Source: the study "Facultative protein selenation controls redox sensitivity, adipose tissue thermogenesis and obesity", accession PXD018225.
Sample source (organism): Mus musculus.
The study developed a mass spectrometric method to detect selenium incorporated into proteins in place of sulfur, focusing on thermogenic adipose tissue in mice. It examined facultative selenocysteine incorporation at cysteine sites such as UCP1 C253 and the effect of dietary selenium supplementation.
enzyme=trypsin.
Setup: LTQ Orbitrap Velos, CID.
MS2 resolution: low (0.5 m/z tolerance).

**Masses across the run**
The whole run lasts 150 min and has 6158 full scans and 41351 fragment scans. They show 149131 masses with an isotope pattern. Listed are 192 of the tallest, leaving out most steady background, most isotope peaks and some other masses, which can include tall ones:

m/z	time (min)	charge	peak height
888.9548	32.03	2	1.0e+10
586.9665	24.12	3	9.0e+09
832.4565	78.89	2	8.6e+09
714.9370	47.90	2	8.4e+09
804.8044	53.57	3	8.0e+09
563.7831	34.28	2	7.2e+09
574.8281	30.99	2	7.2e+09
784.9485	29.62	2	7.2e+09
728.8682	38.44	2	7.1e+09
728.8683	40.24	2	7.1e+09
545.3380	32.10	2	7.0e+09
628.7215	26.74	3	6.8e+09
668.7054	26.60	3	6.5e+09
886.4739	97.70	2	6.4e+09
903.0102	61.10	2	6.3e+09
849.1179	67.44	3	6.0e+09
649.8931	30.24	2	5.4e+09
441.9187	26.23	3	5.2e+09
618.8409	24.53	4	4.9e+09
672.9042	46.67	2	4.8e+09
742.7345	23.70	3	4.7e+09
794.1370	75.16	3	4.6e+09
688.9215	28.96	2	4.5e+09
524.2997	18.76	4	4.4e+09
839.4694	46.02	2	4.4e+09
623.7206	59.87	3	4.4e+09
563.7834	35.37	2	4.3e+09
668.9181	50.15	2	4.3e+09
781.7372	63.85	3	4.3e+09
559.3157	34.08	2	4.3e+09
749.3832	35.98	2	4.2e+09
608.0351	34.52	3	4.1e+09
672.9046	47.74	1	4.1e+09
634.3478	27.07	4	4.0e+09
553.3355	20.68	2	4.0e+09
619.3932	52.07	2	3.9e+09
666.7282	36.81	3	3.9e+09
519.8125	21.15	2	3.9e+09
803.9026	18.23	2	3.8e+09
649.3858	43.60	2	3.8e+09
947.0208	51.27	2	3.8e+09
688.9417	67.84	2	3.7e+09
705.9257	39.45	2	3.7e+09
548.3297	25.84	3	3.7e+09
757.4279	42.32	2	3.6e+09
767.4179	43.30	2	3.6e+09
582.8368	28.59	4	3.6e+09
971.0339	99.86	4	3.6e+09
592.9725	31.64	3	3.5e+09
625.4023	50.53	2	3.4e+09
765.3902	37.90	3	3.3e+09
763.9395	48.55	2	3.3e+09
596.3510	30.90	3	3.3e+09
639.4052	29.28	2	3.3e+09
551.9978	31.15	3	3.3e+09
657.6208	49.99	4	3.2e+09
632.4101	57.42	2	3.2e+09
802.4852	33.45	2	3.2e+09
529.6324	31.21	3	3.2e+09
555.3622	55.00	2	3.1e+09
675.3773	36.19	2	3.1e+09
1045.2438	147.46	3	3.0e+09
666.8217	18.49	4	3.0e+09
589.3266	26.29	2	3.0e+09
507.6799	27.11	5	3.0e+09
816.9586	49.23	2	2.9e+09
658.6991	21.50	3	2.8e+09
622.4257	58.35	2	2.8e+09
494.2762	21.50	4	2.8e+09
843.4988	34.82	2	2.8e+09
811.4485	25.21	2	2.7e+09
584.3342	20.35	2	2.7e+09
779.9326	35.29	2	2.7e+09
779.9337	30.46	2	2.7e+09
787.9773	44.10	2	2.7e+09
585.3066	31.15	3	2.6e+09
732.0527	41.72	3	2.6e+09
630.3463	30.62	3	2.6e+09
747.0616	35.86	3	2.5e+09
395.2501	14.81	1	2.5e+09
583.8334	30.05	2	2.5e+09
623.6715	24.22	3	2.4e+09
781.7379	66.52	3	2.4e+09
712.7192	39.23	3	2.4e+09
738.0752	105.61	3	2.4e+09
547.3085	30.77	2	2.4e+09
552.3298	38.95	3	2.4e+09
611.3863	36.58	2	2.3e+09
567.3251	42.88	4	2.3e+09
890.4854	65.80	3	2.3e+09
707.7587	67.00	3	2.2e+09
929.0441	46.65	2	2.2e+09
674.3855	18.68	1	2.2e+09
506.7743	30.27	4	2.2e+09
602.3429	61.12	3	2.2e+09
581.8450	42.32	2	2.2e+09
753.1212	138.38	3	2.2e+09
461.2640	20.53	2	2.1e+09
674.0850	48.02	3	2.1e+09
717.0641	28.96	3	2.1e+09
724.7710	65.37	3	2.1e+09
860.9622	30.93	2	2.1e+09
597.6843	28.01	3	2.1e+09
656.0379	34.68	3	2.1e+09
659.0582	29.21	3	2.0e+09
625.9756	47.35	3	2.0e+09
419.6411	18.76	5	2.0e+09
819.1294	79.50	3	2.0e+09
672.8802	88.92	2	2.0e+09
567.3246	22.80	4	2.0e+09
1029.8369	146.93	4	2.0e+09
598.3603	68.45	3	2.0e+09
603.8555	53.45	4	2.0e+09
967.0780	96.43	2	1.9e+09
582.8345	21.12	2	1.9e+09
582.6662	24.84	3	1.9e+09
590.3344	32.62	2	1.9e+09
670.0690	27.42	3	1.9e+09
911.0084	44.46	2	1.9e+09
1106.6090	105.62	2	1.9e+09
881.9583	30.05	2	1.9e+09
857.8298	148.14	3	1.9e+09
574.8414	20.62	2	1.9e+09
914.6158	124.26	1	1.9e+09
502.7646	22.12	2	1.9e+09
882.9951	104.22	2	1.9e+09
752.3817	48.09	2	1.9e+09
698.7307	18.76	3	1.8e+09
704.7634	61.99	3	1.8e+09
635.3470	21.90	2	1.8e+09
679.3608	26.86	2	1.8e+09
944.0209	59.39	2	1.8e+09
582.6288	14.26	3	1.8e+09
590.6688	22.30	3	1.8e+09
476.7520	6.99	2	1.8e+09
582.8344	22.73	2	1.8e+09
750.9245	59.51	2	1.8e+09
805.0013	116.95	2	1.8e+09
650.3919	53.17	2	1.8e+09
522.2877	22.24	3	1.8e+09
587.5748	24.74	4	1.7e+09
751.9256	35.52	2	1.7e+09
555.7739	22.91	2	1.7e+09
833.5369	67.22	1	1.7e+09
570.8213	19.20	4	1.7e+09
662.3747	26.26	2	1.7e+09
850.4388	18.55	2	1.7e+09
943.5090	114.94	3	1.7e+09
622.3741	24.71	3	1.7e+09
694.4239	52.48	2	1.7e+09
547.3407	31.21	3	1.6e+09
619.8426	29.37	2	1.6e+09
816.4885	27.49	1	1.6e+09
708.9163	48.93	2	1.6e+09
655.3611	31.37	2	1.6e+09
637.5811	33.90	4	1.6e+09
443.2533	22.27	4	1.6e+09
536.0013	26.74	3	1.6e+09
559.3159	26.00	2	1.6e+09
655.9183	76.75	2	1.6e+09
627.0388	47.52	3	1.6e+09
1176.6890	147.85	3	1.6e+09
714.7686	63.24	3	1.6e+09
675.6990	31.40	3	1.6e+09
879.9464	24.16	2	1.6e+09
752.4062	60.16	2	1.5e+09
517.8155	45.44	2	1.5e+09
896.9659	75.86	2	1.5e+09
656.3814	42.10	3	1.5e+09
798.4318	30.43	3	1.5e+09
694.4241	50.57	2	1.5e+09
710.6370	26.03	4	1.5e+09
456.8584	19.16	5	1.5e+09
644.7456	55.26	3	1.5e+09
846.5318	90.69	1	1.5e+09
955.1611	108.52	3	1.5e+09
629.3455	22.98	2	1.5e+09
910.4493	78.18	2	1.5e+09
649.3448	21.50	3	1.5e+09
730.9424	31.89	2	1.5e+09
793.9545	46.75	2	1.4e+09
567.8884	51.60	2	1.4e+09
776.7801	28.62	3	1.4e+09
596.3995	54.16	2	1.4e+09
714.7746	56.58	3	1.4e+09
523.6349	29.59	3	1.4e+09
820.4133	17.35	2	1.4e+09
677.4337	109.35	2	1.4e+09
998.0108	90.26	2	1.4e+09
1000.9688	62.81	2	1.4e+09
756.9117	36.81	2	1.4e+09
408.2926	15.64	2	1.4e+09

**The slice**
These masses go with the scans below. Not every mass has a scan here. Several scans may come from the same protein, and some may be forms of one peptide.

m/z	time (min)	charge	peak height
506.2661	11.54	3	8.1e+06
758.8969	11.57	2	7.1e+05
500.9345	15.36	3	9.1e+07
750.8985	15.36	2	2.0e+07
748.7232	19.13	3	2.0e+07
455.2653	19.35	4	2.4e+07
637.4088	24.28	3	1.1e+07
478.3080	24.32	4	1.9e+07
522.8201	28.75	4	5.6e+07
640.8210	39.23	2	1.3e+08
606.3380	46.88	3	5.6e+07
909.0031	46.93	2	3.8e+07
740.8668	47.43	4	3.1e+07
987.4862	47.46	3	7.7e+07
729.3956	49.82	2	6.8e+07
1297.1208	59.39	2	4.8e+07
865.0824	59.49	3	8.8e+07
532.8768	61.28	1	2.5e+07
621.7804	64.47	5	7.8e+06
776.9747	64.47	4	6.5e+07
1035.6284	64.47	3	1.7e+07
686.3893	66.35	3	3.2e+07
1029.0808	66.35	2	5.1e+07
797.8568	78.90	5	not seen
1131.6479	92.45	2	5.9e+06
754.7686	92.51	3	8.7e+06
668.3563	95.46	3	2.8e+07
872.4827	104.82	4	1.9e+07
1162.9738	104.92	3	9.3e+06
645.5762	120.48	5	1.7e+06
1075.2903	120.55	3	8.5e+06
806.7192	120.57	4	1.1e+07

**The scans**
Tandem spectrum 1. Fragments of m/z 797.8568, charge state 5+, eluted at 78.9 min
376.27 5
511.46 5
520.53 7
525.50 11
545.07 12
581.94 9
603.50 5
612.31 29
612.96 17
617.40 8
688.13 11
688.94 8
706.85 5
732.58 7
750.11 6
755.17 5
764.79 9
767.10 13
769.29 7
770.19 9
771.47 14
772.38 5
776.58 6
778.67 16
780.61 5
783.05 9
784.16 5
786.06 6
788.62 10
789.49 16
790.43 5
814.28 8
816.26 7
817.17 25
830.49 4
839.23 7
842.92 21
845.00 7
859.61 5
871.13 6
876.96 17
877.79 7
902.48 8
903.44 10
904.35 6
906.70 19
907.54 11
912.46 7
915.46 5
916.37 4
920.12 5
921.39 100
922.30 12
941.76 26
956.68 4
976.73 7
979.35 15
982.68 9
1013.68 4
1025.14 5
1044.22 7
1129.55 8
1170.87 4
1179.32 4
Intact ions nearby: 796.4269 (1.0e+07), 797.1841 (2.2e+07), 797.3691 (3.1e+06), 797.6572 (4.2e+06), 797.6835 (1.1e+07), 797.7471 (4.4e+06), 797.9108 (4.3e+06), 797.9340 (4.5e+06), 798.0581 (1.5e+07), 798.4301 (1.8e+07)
Best hit: [TMT6plex]-TSPQVLGHILK[TMT6plex]PGTTESGALSLDPSHIGDLQK[TMT6plex] as its M+1 isotope, probability 0.99
Protein: FMR1-interacting protein NUFIP2 (Nufip2, Q5F2E7)
Ion assignments: 376.27 [y1], 525.50 [b8++], 581.94 [b9++], 612.31 [y9++], 617.40 [y3], 732.58 [y4], 770.19 [y12++], 771.47 [y5-H2O], 772.38 [y5-H2O isotope], 778.67 [b19+++], 789.49 [y5], 790.43 [y5 isotope], 817.17 [b11++], 902.48 [y6], 912.46 [b7], 921.39 [b23+++], 941.76 [y23+++], 979.35 [y24+++], 982.68 [b25+++]

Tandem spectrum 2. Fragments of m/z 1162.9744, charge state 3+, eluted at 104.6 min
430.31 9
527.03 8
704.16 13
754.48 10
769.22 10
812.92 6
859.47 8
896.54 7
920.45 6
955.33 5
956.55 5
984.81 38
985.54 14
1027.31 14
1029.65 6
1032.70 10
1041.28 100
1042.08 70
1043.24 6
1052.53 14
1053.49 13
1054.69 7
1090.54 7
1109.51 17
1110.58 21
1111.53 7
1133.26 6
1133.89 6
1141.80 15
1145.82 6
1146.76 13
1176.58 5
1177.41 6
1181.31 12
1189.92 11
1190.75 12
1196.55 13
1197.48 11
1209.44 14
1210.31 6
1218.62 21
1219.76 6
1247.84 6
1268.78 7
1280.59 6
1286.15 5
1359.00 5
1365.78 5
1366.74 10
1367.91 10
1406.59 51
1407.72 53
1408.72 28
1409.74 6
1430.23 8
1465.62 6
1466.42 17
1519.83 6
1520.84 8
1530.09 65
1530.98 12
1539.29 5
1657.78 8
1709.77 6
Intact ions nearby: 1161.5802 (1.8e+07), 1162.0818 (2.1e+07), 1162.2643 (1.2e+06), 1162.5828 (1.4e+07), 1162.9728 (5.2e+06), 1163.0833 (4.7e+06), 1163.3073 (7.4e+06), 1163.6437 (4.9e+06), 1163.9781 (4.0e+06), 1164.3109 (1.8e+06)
Best hit: [TMT6plex]-VRGPDAAPFLLGLSTNELPLSGPPTGAAQPSAR, probability 0.99
Protein: Iron-sulfur cluster assembly factor IBA57, mitochondrial (Iba57, Q8CAK1)
Ion assignments: 430.31 [y4], 527.03 [y11++], 704.16 [y15++], 754.48 [b5], 769.22 [b13++], 896.54 [b7], 955.33 [y10], 984.81 [b17++], 1032.70 [y21++], 1041.28 [b18++], 1052.53 [y11], 1109.51 [y12], 1189.92 [b21++], 1196.55 [y13], 1197.48 [y13 isotope], 1218.62 [b22++], 1247.84 [y25++], 1365.78 [b25++], 1366.74 [b11], 1367.91 [b11 isotope], 1406.59 [y15], 1407.72 [y15 isotope], 1430.23 [b27++]

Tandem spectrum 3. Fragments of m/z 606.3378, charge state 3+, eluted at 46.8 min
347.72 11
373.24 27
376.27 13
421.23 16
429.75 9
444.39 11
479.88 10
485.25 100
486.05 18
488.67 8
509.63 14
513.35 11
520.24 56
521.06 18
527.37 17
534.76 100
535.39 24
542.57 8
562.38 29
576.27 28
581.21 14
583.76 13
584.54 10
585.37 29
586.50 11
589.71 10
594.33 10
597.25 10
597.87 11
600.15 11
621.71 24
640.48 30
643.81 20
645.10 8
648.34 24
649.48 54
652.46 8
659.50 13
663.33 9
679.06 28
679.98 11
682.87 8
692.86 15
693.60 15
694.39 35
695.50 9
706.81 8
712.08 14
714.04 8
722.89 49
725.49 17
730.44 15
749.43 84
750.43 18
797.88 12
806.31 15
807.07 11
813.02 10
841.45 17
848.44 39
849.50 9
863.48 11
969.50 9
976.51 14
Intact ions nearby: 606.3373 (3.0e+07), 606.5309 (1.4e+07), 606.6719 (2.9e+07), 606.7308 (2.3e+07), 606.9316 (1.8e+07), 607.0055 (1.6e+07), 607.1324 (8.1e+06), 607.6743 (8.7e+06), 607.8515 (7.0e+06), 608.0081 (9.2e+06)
Best hit: [TMT6plex]-HDVLFQVTQFPTR, probability 0.99
Protein: Chondroitin sulfate proteoglycan 4 (Cspg4, Q8VHY0)
Ion assignments: 347.72 [b4++], 373.24 [y3], 421.23 [b5++], 485.25 [b6++], 488.67 [y8++], 520.24 [y4], 521.06 [y4 isotope], 534.76 [b7++], 562.38 [y9++], 585.37 [b8++], 648.34 [y5], 649.48 [b9++], 694.39 [b4], 695.50 [b4 isotope], 714.04 [b10-H2O++], 722.89 [b10++], 749.43 [y6], 750.43 [y6 isotope], 841.45 [b5], 848.44 [y7], 849.50 [y7 isotope], 969.50 [b6], 976.51 [y8]

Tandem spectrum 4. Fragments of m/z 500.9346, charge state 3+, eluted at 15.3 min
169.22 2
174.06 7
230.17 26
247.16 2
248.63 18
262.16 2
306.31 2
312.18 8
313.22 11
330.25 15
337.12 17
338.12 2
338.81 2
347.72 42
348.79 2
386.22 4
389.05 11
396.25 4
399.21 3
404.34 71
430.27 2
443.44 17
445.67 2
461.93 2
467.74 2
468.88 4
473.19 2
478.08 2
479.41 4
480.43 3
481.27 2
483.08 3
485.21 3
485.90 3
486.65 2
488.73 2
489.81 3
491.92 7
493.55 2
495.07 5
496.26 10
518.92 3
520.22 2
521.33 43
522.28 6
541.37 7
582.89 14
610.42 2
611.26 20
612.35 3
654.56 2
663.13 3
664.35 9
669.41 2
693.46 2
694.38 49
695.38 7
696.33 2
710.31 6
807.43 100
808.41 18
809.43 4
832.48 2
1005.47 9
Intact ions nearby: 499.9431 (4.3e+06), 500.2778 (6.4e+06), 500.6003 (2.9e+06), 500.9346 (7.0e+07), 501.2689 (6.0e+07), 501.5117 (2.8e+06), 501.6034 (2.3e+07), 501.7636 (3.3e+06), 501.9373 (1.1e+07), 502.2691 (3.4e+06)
Best hit: [Acetyl]-MYK[TMT6plex]PVDPHSR, probability 0.99
Protein: Double-stranded RNA-binding protein Staufen homolog 1 (Stau1, Q9Z108)
Ion assignments: 174.06 [b1], 248.63 [y4++], 262.16 [y2], 337.12 [b2], 347.72 [b3++], 389.05 [y8+++], 399.21 [y3], 404.34 [y7++], 443.44 [y9+++], 445.67 [b5++], 496.26 [y4], 582.89 [y8++], 611.26 [y5], 612.35 [y5 isotope], 694.38 [b3], 695.38 [b3 isotope], 710.31 [y6], 807.43 [y7], 808.41 [y7 isotope], 1005.47 [b6]

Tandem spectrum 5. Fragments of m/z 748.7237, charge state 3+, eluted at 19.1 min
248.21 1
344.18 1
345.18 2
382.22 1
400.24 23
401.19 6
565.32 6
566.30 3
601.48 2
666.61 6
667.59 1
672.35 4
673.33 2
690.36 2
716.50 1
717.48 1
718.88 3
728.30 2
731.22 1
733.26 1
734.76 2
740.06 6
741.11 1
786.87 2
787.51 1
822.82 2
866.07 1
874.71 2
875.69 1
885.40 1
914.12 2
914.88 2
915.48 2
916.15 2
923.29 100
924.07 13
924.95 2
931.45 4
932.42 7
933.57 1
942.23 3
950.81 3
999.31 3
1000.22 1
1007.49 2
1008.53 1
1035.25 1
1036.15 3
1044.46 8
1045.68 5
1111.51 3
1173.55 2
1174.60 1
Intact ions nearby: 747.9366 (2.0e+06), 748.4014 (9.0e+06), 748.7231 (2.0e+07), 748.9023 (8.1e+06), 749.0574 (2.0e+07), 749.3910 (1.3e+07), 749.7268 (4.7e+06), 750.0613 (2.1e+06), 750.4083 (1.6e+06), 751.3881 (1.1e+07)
Best hit: [TMT6plex]-DQQAPYYNYK[TMT6plex]DPAGR, probability 0.99
Protein: Di-N-acetylchitobiase (Ctbs, Q8R242)
Ion assignments: 400.24 [y4], 401.19 [y4 isotope], 672.35 [b4], 673.33 [b4 isotope], 923.29 [b11++], 932.42 [b6], 933.57 [b6 isotope], 950.81 [y14++]

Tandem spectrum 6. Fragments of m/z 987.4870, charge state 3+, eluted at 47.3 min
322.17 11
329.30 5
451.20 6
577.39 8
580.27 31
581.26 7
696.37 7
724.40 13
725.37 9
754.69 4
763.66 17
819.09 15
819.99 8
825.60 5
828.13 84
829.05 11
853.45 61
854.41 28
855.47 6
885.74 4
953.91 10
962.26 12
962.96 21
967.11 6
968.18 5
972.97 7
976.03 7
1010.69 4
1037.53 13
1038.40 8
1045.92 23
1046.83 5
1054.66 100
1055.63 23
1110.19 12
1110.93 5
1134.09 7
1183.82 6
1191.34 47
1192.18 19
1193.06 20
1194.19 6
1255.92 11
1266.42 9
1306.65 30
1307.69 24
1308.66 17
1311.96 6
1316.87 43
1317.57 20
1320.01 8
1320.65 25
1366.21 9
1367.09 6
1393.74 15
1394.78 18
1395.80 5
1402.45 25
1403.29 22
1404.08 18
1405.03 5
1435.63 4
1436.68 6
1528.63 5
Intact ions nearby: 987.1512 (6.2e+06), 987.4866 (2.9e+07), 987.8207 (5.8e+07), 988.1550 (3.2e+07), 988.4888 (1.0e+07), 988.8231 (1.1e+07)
Best hit: [TMT6plex]-VTFFEPSPGDENGTSNK[TMT6plex]DEEFR, probability 0.99
Protein: Double-stranded RNA-binding protein Staufen homolog 1 (Stau1, Q9Z108)
Ion assignments: 322.17 [y2], 329.30 [b1], 451.20 [y3], 577.39 [b3], 580.27 [y4], 581.26 [y4 isotope], 696.37 [a4], 724.40 [b4], 763.66 [y11++], 819.09 [y12-H2O++], 828.13 [y12++], 853.45 [b5], 885.74 [y13++], 953.91 [y15-NH3++ or y15-H2O++], 962.26 [y15++], 1037.53 [b7], 1038.40 [b7 isotope], 1054.66 [y17++], 1110.19 [y18-H2O++], 1191.34 [b18++], 1255.92 [b19++], 1266.42 [y20++], 1306.65 [b10], 1307.69 [b10 isotope], 1316.87 [y21++], 1320.01 [b20++], 1393.74 [b21++ or y10-H2O], 1435.63 [b11]

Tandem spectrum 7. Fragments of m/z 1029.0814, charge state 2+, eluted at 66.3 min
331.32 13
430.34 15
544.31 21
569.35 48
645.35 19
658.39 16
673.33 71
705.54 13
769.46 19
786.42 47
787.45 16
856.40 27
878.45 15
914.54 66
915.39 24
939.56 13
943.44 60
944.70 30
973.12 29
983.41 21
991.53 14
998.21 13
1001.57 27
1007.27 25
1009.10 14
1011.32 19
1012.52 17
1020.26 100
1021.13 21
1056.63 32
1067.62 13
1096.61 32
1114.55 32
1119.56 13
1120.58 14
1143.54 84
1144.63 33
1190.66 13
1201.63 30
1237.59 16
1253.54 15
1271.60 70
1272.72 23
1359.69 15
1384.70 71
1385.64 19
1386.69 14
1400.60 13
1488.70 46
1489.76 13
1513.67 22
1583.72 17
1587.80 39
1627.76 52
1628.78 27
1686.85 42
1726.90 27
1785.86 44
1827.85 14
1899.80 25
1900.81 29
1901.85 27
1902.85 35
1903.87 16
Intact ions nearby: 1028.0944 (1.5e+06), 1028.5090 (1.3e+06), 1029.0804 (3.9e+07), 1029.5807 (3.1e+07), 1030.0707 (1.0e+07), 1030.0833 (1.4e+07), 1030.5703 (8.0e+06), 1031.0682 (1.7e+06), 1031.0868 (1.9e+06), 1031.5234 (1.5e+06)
Best hit: [TMT6plex]-TVNELQSLSSAEVVVPR, probability 0.99
Protein: Insulin-like growth factor 2 mRNA-binding protein 3 (Igf2bp3, Q9CPN8)
Ion assignments: 331.32 [b1], 430.34 [b2], 544.31 [b3], 569.35 [y5], 645.35 [a4], 673.33 [b4], 769.46 [y7 or b5-NH3], 786.42 [b5], 787.45 [b5 isotope], 856.40 [y8], 914.54 [b6], 915.39 [b6 isotope], 943.44 [y9], 983.41 [b7-H2O], 1001.57 [b7], 1020.26 [parent-H2O++], 1056.63 [y10], 1096.61 [b8-H2O], 1114.55 [b8], 1143.54 [y11], 1144.63 [y11 isotope], 1201.63 [b9], 1253.54 [y12-H2O], 1271.60 [y12], 1272.72 [y12 isotope], 1359.69 [b11], 1384.70 [y13], 1385.64 [y13 isotope], 1488.70 [b12], 1489.76 [b12 isotope], 1513.67 [y14], 1587.80 [b13], 1627.76 [y15], 1628.78 [y15 isotope], 1686.85 [b14], 1726.90 [y16], 1785.86 [b15]

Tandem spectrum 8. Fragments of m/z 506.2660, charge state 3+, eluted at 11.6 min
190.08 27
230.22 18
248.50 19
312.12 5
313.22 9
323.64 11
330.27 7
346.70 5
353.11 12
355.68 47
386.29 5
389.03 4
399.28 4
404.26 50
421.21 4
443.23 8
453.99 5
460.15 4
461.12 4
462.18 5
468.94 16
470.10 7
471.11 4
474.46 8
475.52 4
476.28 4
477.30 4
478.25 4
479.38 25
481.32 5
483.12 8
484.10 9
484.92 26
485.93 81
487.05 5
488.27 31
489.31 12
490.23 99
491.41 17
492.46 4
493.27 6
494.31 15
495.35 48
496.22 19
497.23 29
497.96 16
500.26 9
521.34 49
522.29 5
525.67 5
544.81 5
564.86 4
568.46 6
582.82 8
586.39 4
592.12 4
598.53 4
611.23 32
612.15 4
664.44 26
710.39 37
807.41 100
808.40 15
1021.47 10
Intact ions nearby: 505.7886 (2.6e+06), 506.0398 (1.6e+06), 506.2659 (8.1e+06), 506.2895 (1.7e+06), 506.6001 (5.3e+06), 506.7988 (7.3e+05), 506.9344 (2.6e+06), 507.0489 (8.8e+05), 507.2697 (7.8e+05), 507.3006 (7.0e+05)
Relative to scan 4, the neutral mass is about 15.99 Da heavier. The peaks in common include scan 4's y3, y4, y5 and y8++. Shifted by that mass, divided by the ion's charge: scan 4's b1 to 190.08, b2 to 353.11, b5++ to 453.99, b6 to 1021.47.
Best hit: [Acetyl]-M[Oxidation]YK[TMT6plex]PVDPHSR, probability 0.99
Protein: Double-stranded RNA-binding protein Staufen homolog 1 (Stau1, Q9Z108)
Ion assignments: 190.08 [b1], 353.11 [b2], 355.68 [y6++ or b3++], 399.28 [y3], 404.26 [y7++ or b4++], 453.99 [b5++], 478.25 [y4-H2O], 496.22 [y4], 500.26 [parent-H2O+++], 582.82 [y8++], 611.23 [y5], 612.15 [y5 isotope], 664.44 [y9++], 710.39 [y6 or b3], 807.41 [y7 or b4], 1021.47 [b6]

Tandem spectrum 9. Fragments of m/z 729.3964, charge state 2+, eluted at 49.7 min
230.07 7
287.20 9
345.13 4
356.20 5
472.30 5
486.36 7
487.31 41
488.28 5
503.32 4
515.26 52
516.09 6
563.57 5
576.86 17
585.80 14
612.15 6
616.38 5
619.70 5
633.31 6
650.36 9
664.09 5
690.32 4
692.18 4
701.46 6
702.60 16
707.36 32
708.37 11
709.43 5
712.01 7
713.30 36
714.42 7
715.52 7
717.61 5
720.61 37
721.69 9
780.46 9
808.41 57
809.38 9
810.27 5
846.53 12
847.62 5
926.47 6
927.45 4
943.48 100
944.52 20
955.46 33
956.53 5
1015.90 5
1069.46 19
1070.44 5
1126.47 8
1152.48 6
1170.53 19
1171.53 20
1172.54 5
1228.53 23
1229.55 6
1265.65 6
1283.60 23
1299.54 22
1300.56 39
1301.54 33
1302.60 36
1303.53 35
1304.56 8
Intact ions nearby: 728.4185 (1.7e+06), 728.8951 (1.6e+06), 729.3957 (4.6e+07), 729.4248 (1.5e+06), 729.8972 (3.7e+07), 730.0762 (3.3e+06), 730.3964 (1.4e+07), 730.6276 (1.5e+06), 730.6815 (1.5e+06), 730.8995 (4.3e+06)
Best hit: [TMT6plex]-GC[Nethylmaleimide]PPVFNTLR, probability 0.99
Protein: N-alpha-acetyltransferase 15, NatA auxiliary subunit (Naa15, Q80UM3)
Ion assignments: 287.20 [b1], 472.30 [y8++], 487.31 [a2], 503.32 [y4], 515.26 [b2], 516.09 [b2 isotope], 612.15 [b3], 633.31 [y5-NH3], 650.36 [y5], 720.61 [parent-H2O++], 780.46 [a5], 808.41 [b5], 809.38 [b5 isotope], 846.53 [y7], 847.62 [y7 isotope], 926.47 [y8-NH3], 943.48 [y8], 944.52 [y8 isotope], 955.46 [b6], 956.53 [b6 isotope], 1069.46 [b7], 1070.44 [b7 isotope], 1152.48 [b8-H2O], 1170.53 [b8], 1171.53 [y9], 1172.54 [y9 isotope], 1265.65 [b9-H2O], 1283.60 [b9]

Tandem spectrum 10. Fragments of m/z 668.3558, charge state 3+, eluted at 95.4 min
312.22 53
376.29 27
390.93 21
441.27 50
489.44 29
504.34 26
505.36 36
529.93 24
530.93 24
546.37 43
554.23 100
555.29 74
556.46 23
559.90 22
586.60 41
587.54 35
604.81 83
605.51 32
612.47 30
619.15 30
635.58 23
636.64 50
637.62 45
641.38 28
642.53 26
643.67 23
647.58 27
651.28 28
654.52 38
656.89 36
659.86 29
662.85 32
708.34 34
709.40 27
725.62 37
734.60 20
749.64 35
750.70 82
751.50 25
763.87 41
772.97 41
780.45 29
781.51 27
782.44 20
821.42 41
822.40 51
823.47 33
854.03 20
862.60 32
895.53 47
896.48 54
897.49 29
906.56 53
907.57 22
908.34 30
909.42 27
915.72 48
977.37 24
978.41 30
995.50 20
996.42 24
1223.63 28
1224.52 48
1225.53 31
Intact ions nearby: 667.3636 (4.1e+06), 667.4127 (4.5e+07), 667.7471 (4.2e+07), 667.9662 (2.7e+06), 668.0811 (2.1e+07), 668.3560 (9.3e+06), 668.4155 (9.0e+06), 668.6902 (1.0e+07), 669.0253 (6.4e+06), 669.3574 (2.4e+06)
Best hit: [TMT6plex]-SC[Nethylmaleimide]YLSSLDLLLEHR, probability 0.99
Protein: ADP-ribose glycohydrolase MACROD1 (Macrod1, Q922B1)
Ion assignments: 312.22 [y2], 390.93 [y6++], 441.27 [y3], 554.23 [y4], 612.47 [b8++], 659.86 [b9-H2O++], 708.34 [b3], 725.62 [b10++], 772.97 [b11-H2O++], 780.45 [y6], 821.42 [b4], 895.53 [y7], 995.50 [b6], 1223.63 [b8]

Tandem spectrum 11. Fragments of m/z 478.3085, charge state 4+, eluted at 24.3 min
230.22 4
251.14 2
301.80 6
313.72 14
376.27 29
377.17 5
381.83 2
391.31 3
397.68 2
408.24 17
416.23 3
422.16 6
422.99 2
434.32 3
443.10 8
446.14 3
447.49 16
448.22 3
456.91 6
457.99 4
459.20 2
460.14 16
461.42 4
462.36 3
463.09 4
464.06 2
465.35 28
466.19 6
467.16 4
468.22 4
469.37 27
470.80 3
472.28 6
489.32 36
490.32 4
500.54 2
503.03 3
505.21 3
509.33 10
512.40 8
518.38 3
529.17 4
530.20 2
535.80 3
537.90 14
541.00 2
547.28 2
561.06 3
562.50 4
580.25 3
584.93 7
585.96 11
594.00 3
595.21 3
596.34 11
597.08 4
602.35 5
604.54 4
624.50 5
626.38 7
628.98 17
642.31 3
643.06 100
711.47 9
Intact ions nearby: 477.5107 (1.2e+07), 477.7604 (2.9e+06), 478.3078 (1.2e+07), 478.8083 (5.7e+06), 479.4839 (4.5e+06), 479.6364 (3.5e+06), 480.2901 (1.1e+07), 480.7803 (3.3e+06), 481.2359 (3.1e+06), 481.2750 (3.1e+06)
Best hit: [TMT6plex]-SETIK[TMT6plex]GPLHIK[TMT6plex], probability 0.99
Protein: Iron-sulfur cluster assembly factor IBA57, mitochondrial (Iba57, Q8CAK1)
Ion assignments: 313.72 [y3++], 376.27 [y1], 377.17 [y1 isotope], 446.14 [b2], 447.49 [y6++], 489.32 [y2], 490.32 [y2 isotope], 509.33 [b5++], 512.40 [b10+++], 537.90 [b6++], 547.28 [b3], 626.38 [y3], 643.06 [b8++], 711.47 [b9++]

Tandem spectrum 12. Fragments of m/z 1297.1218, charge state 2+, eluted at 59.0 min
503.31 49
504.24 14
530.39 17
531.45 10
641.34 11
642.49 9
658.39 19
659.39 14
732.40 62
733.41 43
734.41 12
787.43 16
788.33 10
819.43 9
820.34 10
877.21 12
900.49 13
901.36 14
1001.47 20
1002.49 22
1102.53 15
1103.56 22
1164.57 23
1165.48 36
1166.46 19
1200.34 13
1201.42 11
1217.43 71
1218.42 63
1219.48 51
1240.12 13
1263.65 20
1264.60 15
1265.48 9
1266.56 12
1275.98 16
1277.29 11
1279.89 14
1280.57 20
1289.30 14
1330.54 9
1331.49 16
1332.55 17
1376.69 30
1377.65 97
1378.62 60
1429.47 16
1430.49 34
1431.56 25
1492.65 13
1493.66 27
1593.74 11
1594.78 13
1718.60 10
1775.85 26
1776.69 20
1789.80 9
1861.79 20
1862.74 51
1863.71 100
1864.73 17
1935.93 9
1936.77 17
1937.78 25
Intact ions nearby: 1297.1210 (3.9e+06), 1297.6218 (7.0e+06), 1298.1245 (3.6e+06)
Best hit: [TMT6plex]-GTDNDSGPEDLVYTIEQPSNGR, probability 0.99
Protein: Chondroitin sulfate proteoglycan 4 (Cspg4, Q8VHY0)
Ion assignments: 503.31 [b3], 504.24 [b3 isotope], 530.39 [y5], 641.34 [y6-NH3], 658.39 [y6], 732.40 [b5], 787.43 [y7], 788.33 [y7 isotope], 819.43 [b6], 900.49 [y8], 1001.47 [y9], 1102.53 [b9], 1103.56 [y20++], 1164.57 [y10], 1217.43 [b10], 1218.42 [b10 isotope], 1263.65 [y11], 1264.60 [y11 isotope], 1330.54 [b11], 1376.69 [y12], 1789.80 [b15-NH3], 1861.79 [y17], 1935.93 [b16]

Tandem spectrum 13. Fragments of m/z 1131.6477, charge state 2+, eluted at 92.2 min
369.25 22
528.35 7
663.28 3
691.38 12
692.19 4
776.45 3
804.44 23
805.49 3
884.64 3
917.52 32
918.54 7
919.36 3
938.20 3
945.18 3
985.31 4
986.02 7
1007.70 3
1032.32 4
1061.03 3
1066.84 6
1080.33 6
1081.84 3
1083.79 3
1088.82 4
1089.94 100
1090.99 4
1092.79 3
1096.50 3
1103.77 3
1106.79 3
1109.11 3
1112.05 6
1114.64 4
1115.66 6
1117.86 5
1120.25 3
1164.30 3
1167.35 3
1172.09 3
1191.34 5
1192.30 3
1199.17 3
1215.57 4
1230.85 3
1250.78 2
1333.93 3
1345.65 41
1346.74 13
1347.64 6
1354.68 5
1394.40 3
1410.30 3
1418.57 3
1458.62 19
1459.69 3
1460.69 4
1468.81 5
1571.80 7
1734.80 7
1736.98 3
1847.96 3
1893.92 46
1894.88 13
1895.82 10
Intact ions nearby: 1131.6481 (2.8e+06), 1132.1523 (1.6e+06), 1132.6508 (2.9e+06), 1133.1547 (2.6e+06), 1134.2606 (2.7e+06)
Best hit: [TMT6plex]-GQIYILPIQVNPVNDPPR, probability 0.99
Protein: Chondroitin sulfate proteoglycan 4 (Cspg4, Q8VHY0)
Ion assignments: 369.25 [y3], 528.35 [b3], 663.28 [a4], 691.38 [b4], 692.19 [b4 isotope], 804.44 [b5], 805.49 [b5 isotope], 917.52 [b6], 918.54 [b6 isotope], 1345.65 [y12], 1346.74 [y12 isotope], 1354.68 [b10], 1458.62 [y13], 1459.69 [y13 isotope], 1468.81 [b11], 1571.80 [y14], 1734.80 [y15], 1847.96 [y16], 1893.92 [b15], 1894.88 [b15 isotope]

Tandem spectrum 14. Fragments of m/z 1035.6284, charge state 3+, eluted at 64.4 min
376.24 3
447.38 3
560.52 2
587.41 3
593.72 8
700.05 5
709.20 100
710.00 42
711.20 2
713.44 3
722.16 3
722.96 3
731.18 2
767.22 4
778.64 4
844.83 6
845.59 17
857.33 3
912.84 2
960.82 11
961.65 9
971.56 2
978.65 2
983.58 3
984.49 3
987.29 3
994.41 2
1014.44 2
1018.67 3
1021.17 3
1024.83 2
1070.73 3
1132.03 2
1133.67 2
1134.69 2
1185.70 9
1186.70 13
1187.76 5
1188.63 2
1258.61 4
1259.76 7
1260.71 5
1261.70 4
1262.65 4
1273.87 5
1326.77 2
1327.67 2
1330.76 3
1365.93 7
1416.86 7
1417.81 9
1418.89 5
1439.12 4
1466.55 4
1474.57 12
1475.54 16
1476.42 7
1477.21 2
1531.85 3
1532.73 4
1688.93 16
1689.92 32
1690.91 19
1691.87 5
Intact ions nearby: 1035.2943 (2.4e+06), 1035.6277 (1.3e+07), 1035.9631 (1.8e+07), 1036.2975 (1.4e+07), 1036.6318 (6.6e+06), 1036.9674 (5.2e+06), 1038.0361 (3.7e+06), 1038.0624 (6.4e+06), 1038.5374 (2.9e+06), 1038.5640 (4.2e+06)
Best hit: [TMT6plex]-K[TMT6plex]GSLLIDSSTIDPSVSK[TMT6plex]ELAK[TMT6plex], probability 0.99
Protein: 3-hydroxyisobutyrate dehydrogenase, mitochondrial (Hibadh, Q99L13)
Ion assignments: 376.24 [y1], 447.38 [y2], 560.52 [y3], 587.41 [b1], 593.72 [b7++], 709.20 [y9++], 713.44 [b3-H2O], 960.82 [y14++], 1070.73 [b6], 1133.67 [y6], 1185.70 [b7], 1259.76 [y20++], 1416.86 [y9], 1531.85 [y10], 1688.93 [b12]

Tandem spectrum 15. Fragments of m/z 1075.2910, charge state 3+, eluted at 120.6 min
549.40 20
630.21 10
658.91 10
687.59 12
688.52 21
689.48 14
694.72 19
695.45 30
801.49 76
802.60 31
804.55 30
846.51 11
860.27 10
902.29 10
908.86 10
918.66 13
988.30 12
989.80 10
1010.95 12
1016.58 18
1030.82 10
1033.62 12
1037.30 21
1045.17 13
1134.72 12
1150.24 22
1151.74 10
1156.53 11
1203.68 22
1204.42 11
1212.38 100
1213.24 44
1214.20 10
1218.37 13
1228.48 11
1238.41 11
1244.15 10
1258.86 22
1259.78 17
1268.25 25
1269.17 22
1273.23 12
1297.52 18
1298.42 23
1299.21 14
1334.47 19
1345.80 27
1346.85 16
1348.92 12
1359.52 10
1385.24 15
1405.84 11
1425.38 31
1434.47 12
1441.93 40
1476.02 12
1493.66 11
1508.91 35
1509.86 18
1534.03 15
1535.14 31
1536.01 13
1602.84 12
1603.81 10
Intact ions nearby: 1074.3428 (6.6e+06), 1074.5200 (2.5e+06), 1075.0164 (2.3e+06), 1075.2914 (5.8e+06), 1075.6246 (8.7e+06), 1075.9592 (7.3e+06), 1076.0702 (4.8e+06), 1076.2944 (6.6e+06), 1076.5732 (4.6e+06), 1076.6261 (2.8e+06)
Best hit: [TMT6plex]-IITMLPSSMNAVEVYSGANGILK[TMT6plex]K[TMT6plex], probability 0.99
Protein: 3-hydroxyisobutyrate dehydrogenase, mitochondrial (Hibadh, Q99L13)
Ion assignments: 688.52 [b4], 801.49 [b5], 802.60 [b5 isotope], 804.55 [y11++], 846.51 [y3 or y20+++], 918.66 [y13++], 1010.95 [y15++], 1016.58 [y5], 1203.68 [b9], 1212.38 [y19++], 1258.86 [y8], 1259.78 [y8 isotope], 1334.47 [y21++], 1345.80 [y9], 1346.85 [y9 isotope], 1385.24 [y22++], 1508.91 [y10], 1509.86 [y10 isotope]

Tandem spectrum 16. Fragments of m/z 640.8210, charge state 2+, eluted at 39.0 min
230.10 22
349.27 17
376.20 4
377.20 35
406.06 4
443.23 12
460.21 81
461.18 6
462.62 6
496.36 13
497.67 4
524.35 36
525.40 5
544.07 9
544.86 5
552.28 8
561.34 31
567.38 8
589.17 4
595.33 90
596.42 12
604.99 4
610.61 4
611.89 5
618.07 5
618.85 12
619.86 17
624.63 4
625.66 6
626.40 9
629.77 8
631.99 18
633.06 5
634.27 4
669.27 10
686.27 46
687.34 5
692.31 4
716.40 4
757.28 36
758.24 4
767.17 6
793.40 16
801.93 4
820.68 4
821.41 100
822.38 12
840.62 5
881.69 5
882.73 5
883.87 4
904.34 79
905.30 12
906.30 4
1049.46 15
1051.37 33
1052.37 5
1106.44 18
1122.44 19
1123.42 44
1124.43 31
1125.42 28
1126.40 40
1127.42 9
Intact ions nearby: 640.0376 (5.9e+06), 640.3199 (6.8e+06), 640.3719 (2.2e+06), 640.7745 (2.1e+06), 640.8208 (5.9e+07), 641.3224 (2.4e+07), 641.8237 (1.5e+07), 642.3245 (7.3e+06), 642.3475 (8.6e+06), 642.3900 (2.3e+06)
Best hit: [TMT6plex]-FFAPEC[Nethylmaleimide]GR, probability 0.99
Protein: PDZ and LIM domain protein 5 (Pdlim5, Q8CI51)
Ion assignments: 349.27 [a1], 377.20 [b1], 443.23 [y3-NH3], 460.21 [y3], 461.18 [y3 isotope], 496.36 [a2], 524.35 [b2], 525.40 [b2 isotope], 567.38 [a3], 589.17 [y4], 595.33 [b3], 596.42 [b3 isotope], 631.99 [parent-H2O++], 669.27 [y5-NH3], 686.27 [y5], 687.34 [y5 isotope], 692.31 [b4], 757.28 [y6], 758.24 [y6 isotope], 793.40 [a5], 821.41 [b5], 822.38 [b5 isotope], 904.34 [y7], 905.30 [y7 isotope], 1049.46 [b6], 1106.44 [b7]

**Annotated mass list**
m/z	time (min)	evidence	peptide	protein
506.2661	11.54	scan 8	[Acetyl]-M[Oxidation]YK[TMT6plex]PVDPHSR	Stau1
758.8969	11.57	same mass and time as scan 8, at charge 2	[Acetyl]-M[Oxidation]YK[TMT6plex]PVDPHSR	Stau1
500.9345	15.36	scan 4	[Acetyl]-MYK[TMT6plex]PVDPHSR	Stau1
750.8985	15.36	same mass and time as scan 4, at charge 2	[Acetyl]-MYK[TMT6plex]PVDPHSR	Stau1
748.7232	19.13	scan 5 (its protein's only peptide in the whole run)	[TMT6plex]-DQQAPYYNYK[TMT6plex]DPAGR	Ctbs (rests on one peptide)
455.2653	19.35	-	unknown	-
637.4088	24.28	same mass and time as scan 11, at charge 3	[TMT6plex]-SETIK[TMT6plex]GPLHIK[TMT6plex]	Iba57
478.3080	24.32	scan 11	[TMT6plex]-SETIK[TMT6plex]GPLHIK[TMT6plex]	Iba57
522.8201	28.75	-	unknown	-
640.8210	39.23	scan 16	[TMT6plex]-FFAPEC[Nethylmaleimide]GR	Pdlim5
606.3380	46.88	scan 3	[TMT6plex]-HDVLFQVTQFPTR	Cspg4
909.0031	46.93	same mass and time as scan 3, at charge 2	[TMT6plex]-HDVLFQVTQFPTR	Cspg4
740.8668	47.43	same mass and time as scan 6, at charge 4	[TMT6plex]-VTFFEPSPGDENGTSNK[TMT6plex]DEEFR	Stau1
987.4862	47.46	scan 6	[TMT6plex]-VTFFEPSPGDENGTSNK[TMT6plex]DEEFR	Stau1
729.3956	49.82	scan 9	[TMT6plex]-GC[Nethylmaleimide]PPVFNTLR	Naa15
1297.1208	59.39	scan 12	[TMT6plex]-GTDNDSGPEDLVYTIEQPSNGR	Cspg4
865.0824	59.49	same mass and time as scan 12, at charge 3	[TMT6plex]-GTDNDSGPEDLVYTIEQPSNGR	Cspg4
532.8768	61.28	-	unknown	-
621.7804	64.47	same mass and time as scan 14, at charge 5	[TMT6plex]-K[TMT6plex]GSLLIDSSTIDPSVSK[TMT6plex]ELAK[TMT6plex]	Hibadh
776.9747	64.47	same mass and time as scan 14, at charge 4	[TMT6plex]-K[TMT6plex]GSLLIDSSTIDPSVSK[TMT6plex]ELAK[TMT6plex]	Hibadh
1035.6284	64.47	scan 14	[TMT6plex]-K[TMT6plex]GSLLIDSSTIDPSVSK[TMT6plex]ELAK[TMT6plex]	Hibadh
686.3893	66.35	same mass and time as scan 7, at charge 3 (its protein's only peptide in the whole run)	[TMT6plex]-TVNELQSLSSAEVVVPR	Igf2bp3 (rests on one peptide)
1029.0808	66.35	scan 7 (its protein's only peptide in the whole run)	[TMT6plex]-TVNELQSLSSAEVVVPR	Igf2bp3 (rests on one peptide)
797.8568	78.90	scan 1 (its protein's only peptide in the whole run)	[TMT6plex]-TSPQVLGHILK[TMT6plex]PGTTESGALSLDPSHIGDLQK[TMT6plex] as its M+1 isotope	Nufip2 (rests on one peptide)
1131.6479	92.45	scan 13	[TMT6plex]-GQIYILPIQVNPVNDPPR	Cspg4
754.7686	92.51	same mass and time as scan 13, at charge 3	[TMT6plex]-GQIYILPIQVNPVNDPPR	Cspg4
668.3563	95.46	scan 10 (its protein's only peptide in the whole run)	[TMT6plex]-SC[Nethylmaleimide]YLSSLDLLLEHR	Macrod1 (rests on one peptide)
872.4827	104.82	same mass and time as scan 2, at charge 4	[TMT6plex]-VRGPDAAPFLLGLSTNELPLSGPPTGAAQPSAR	Iba57
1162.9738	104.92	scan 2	[TMT6plex]-VRGPDAAPFLLGLSTNELPLSGPPTGAAQPSAR	Iba57
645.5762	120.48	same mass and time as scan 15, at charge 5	[TMT6plex]-IITMLPSSMNAVEVYSGANGILK[TMT6plex]K[TMT6plex]	Hibadh
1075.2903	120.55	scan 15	[TMT6plex]-IITMLPSSMNAVEVYSGANGILK[TMT6plex]K[TMT6plex]	Hibadh
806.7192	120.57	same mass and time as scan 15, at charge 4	[TMT6plex]-IITMLPSSMNAVEVYSGANGILK[TMT6plex]K[TMT6plex]	Hibadh

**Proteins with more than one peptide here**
- Scans 2 and 11: 2 peptides of Iron-sulfur cluster assembly factor IBA57, mitochondrial (Iba57, Q8CAK1). These scans cover residues 61-93 and 326-336 of its 358 residues.
- Scans 3, 12 and 13: 3 peptides of Chondroitin sulfate proteoglycan 4 (Cspg4, Q8VHY0). These scans cover residues 538-555, 1504-1525 and 1750-1762 of its 2327 residues.
- Scans 4, 6 and 8: 2 peptides of Double-stranded RNA-binding protein Staufen homolog 1 (Stau1, Q9Z108). These scans cover residues 1-10 and 293-314 of its 487 residues.
- Scans 14 and 15: 2 peptides of 3-hydroxyisobutyrate dehydrogenase, mitochondrial (Hibadh, Q99L13). These scans cover residues 98-121 and 124-144 of its 335 residues.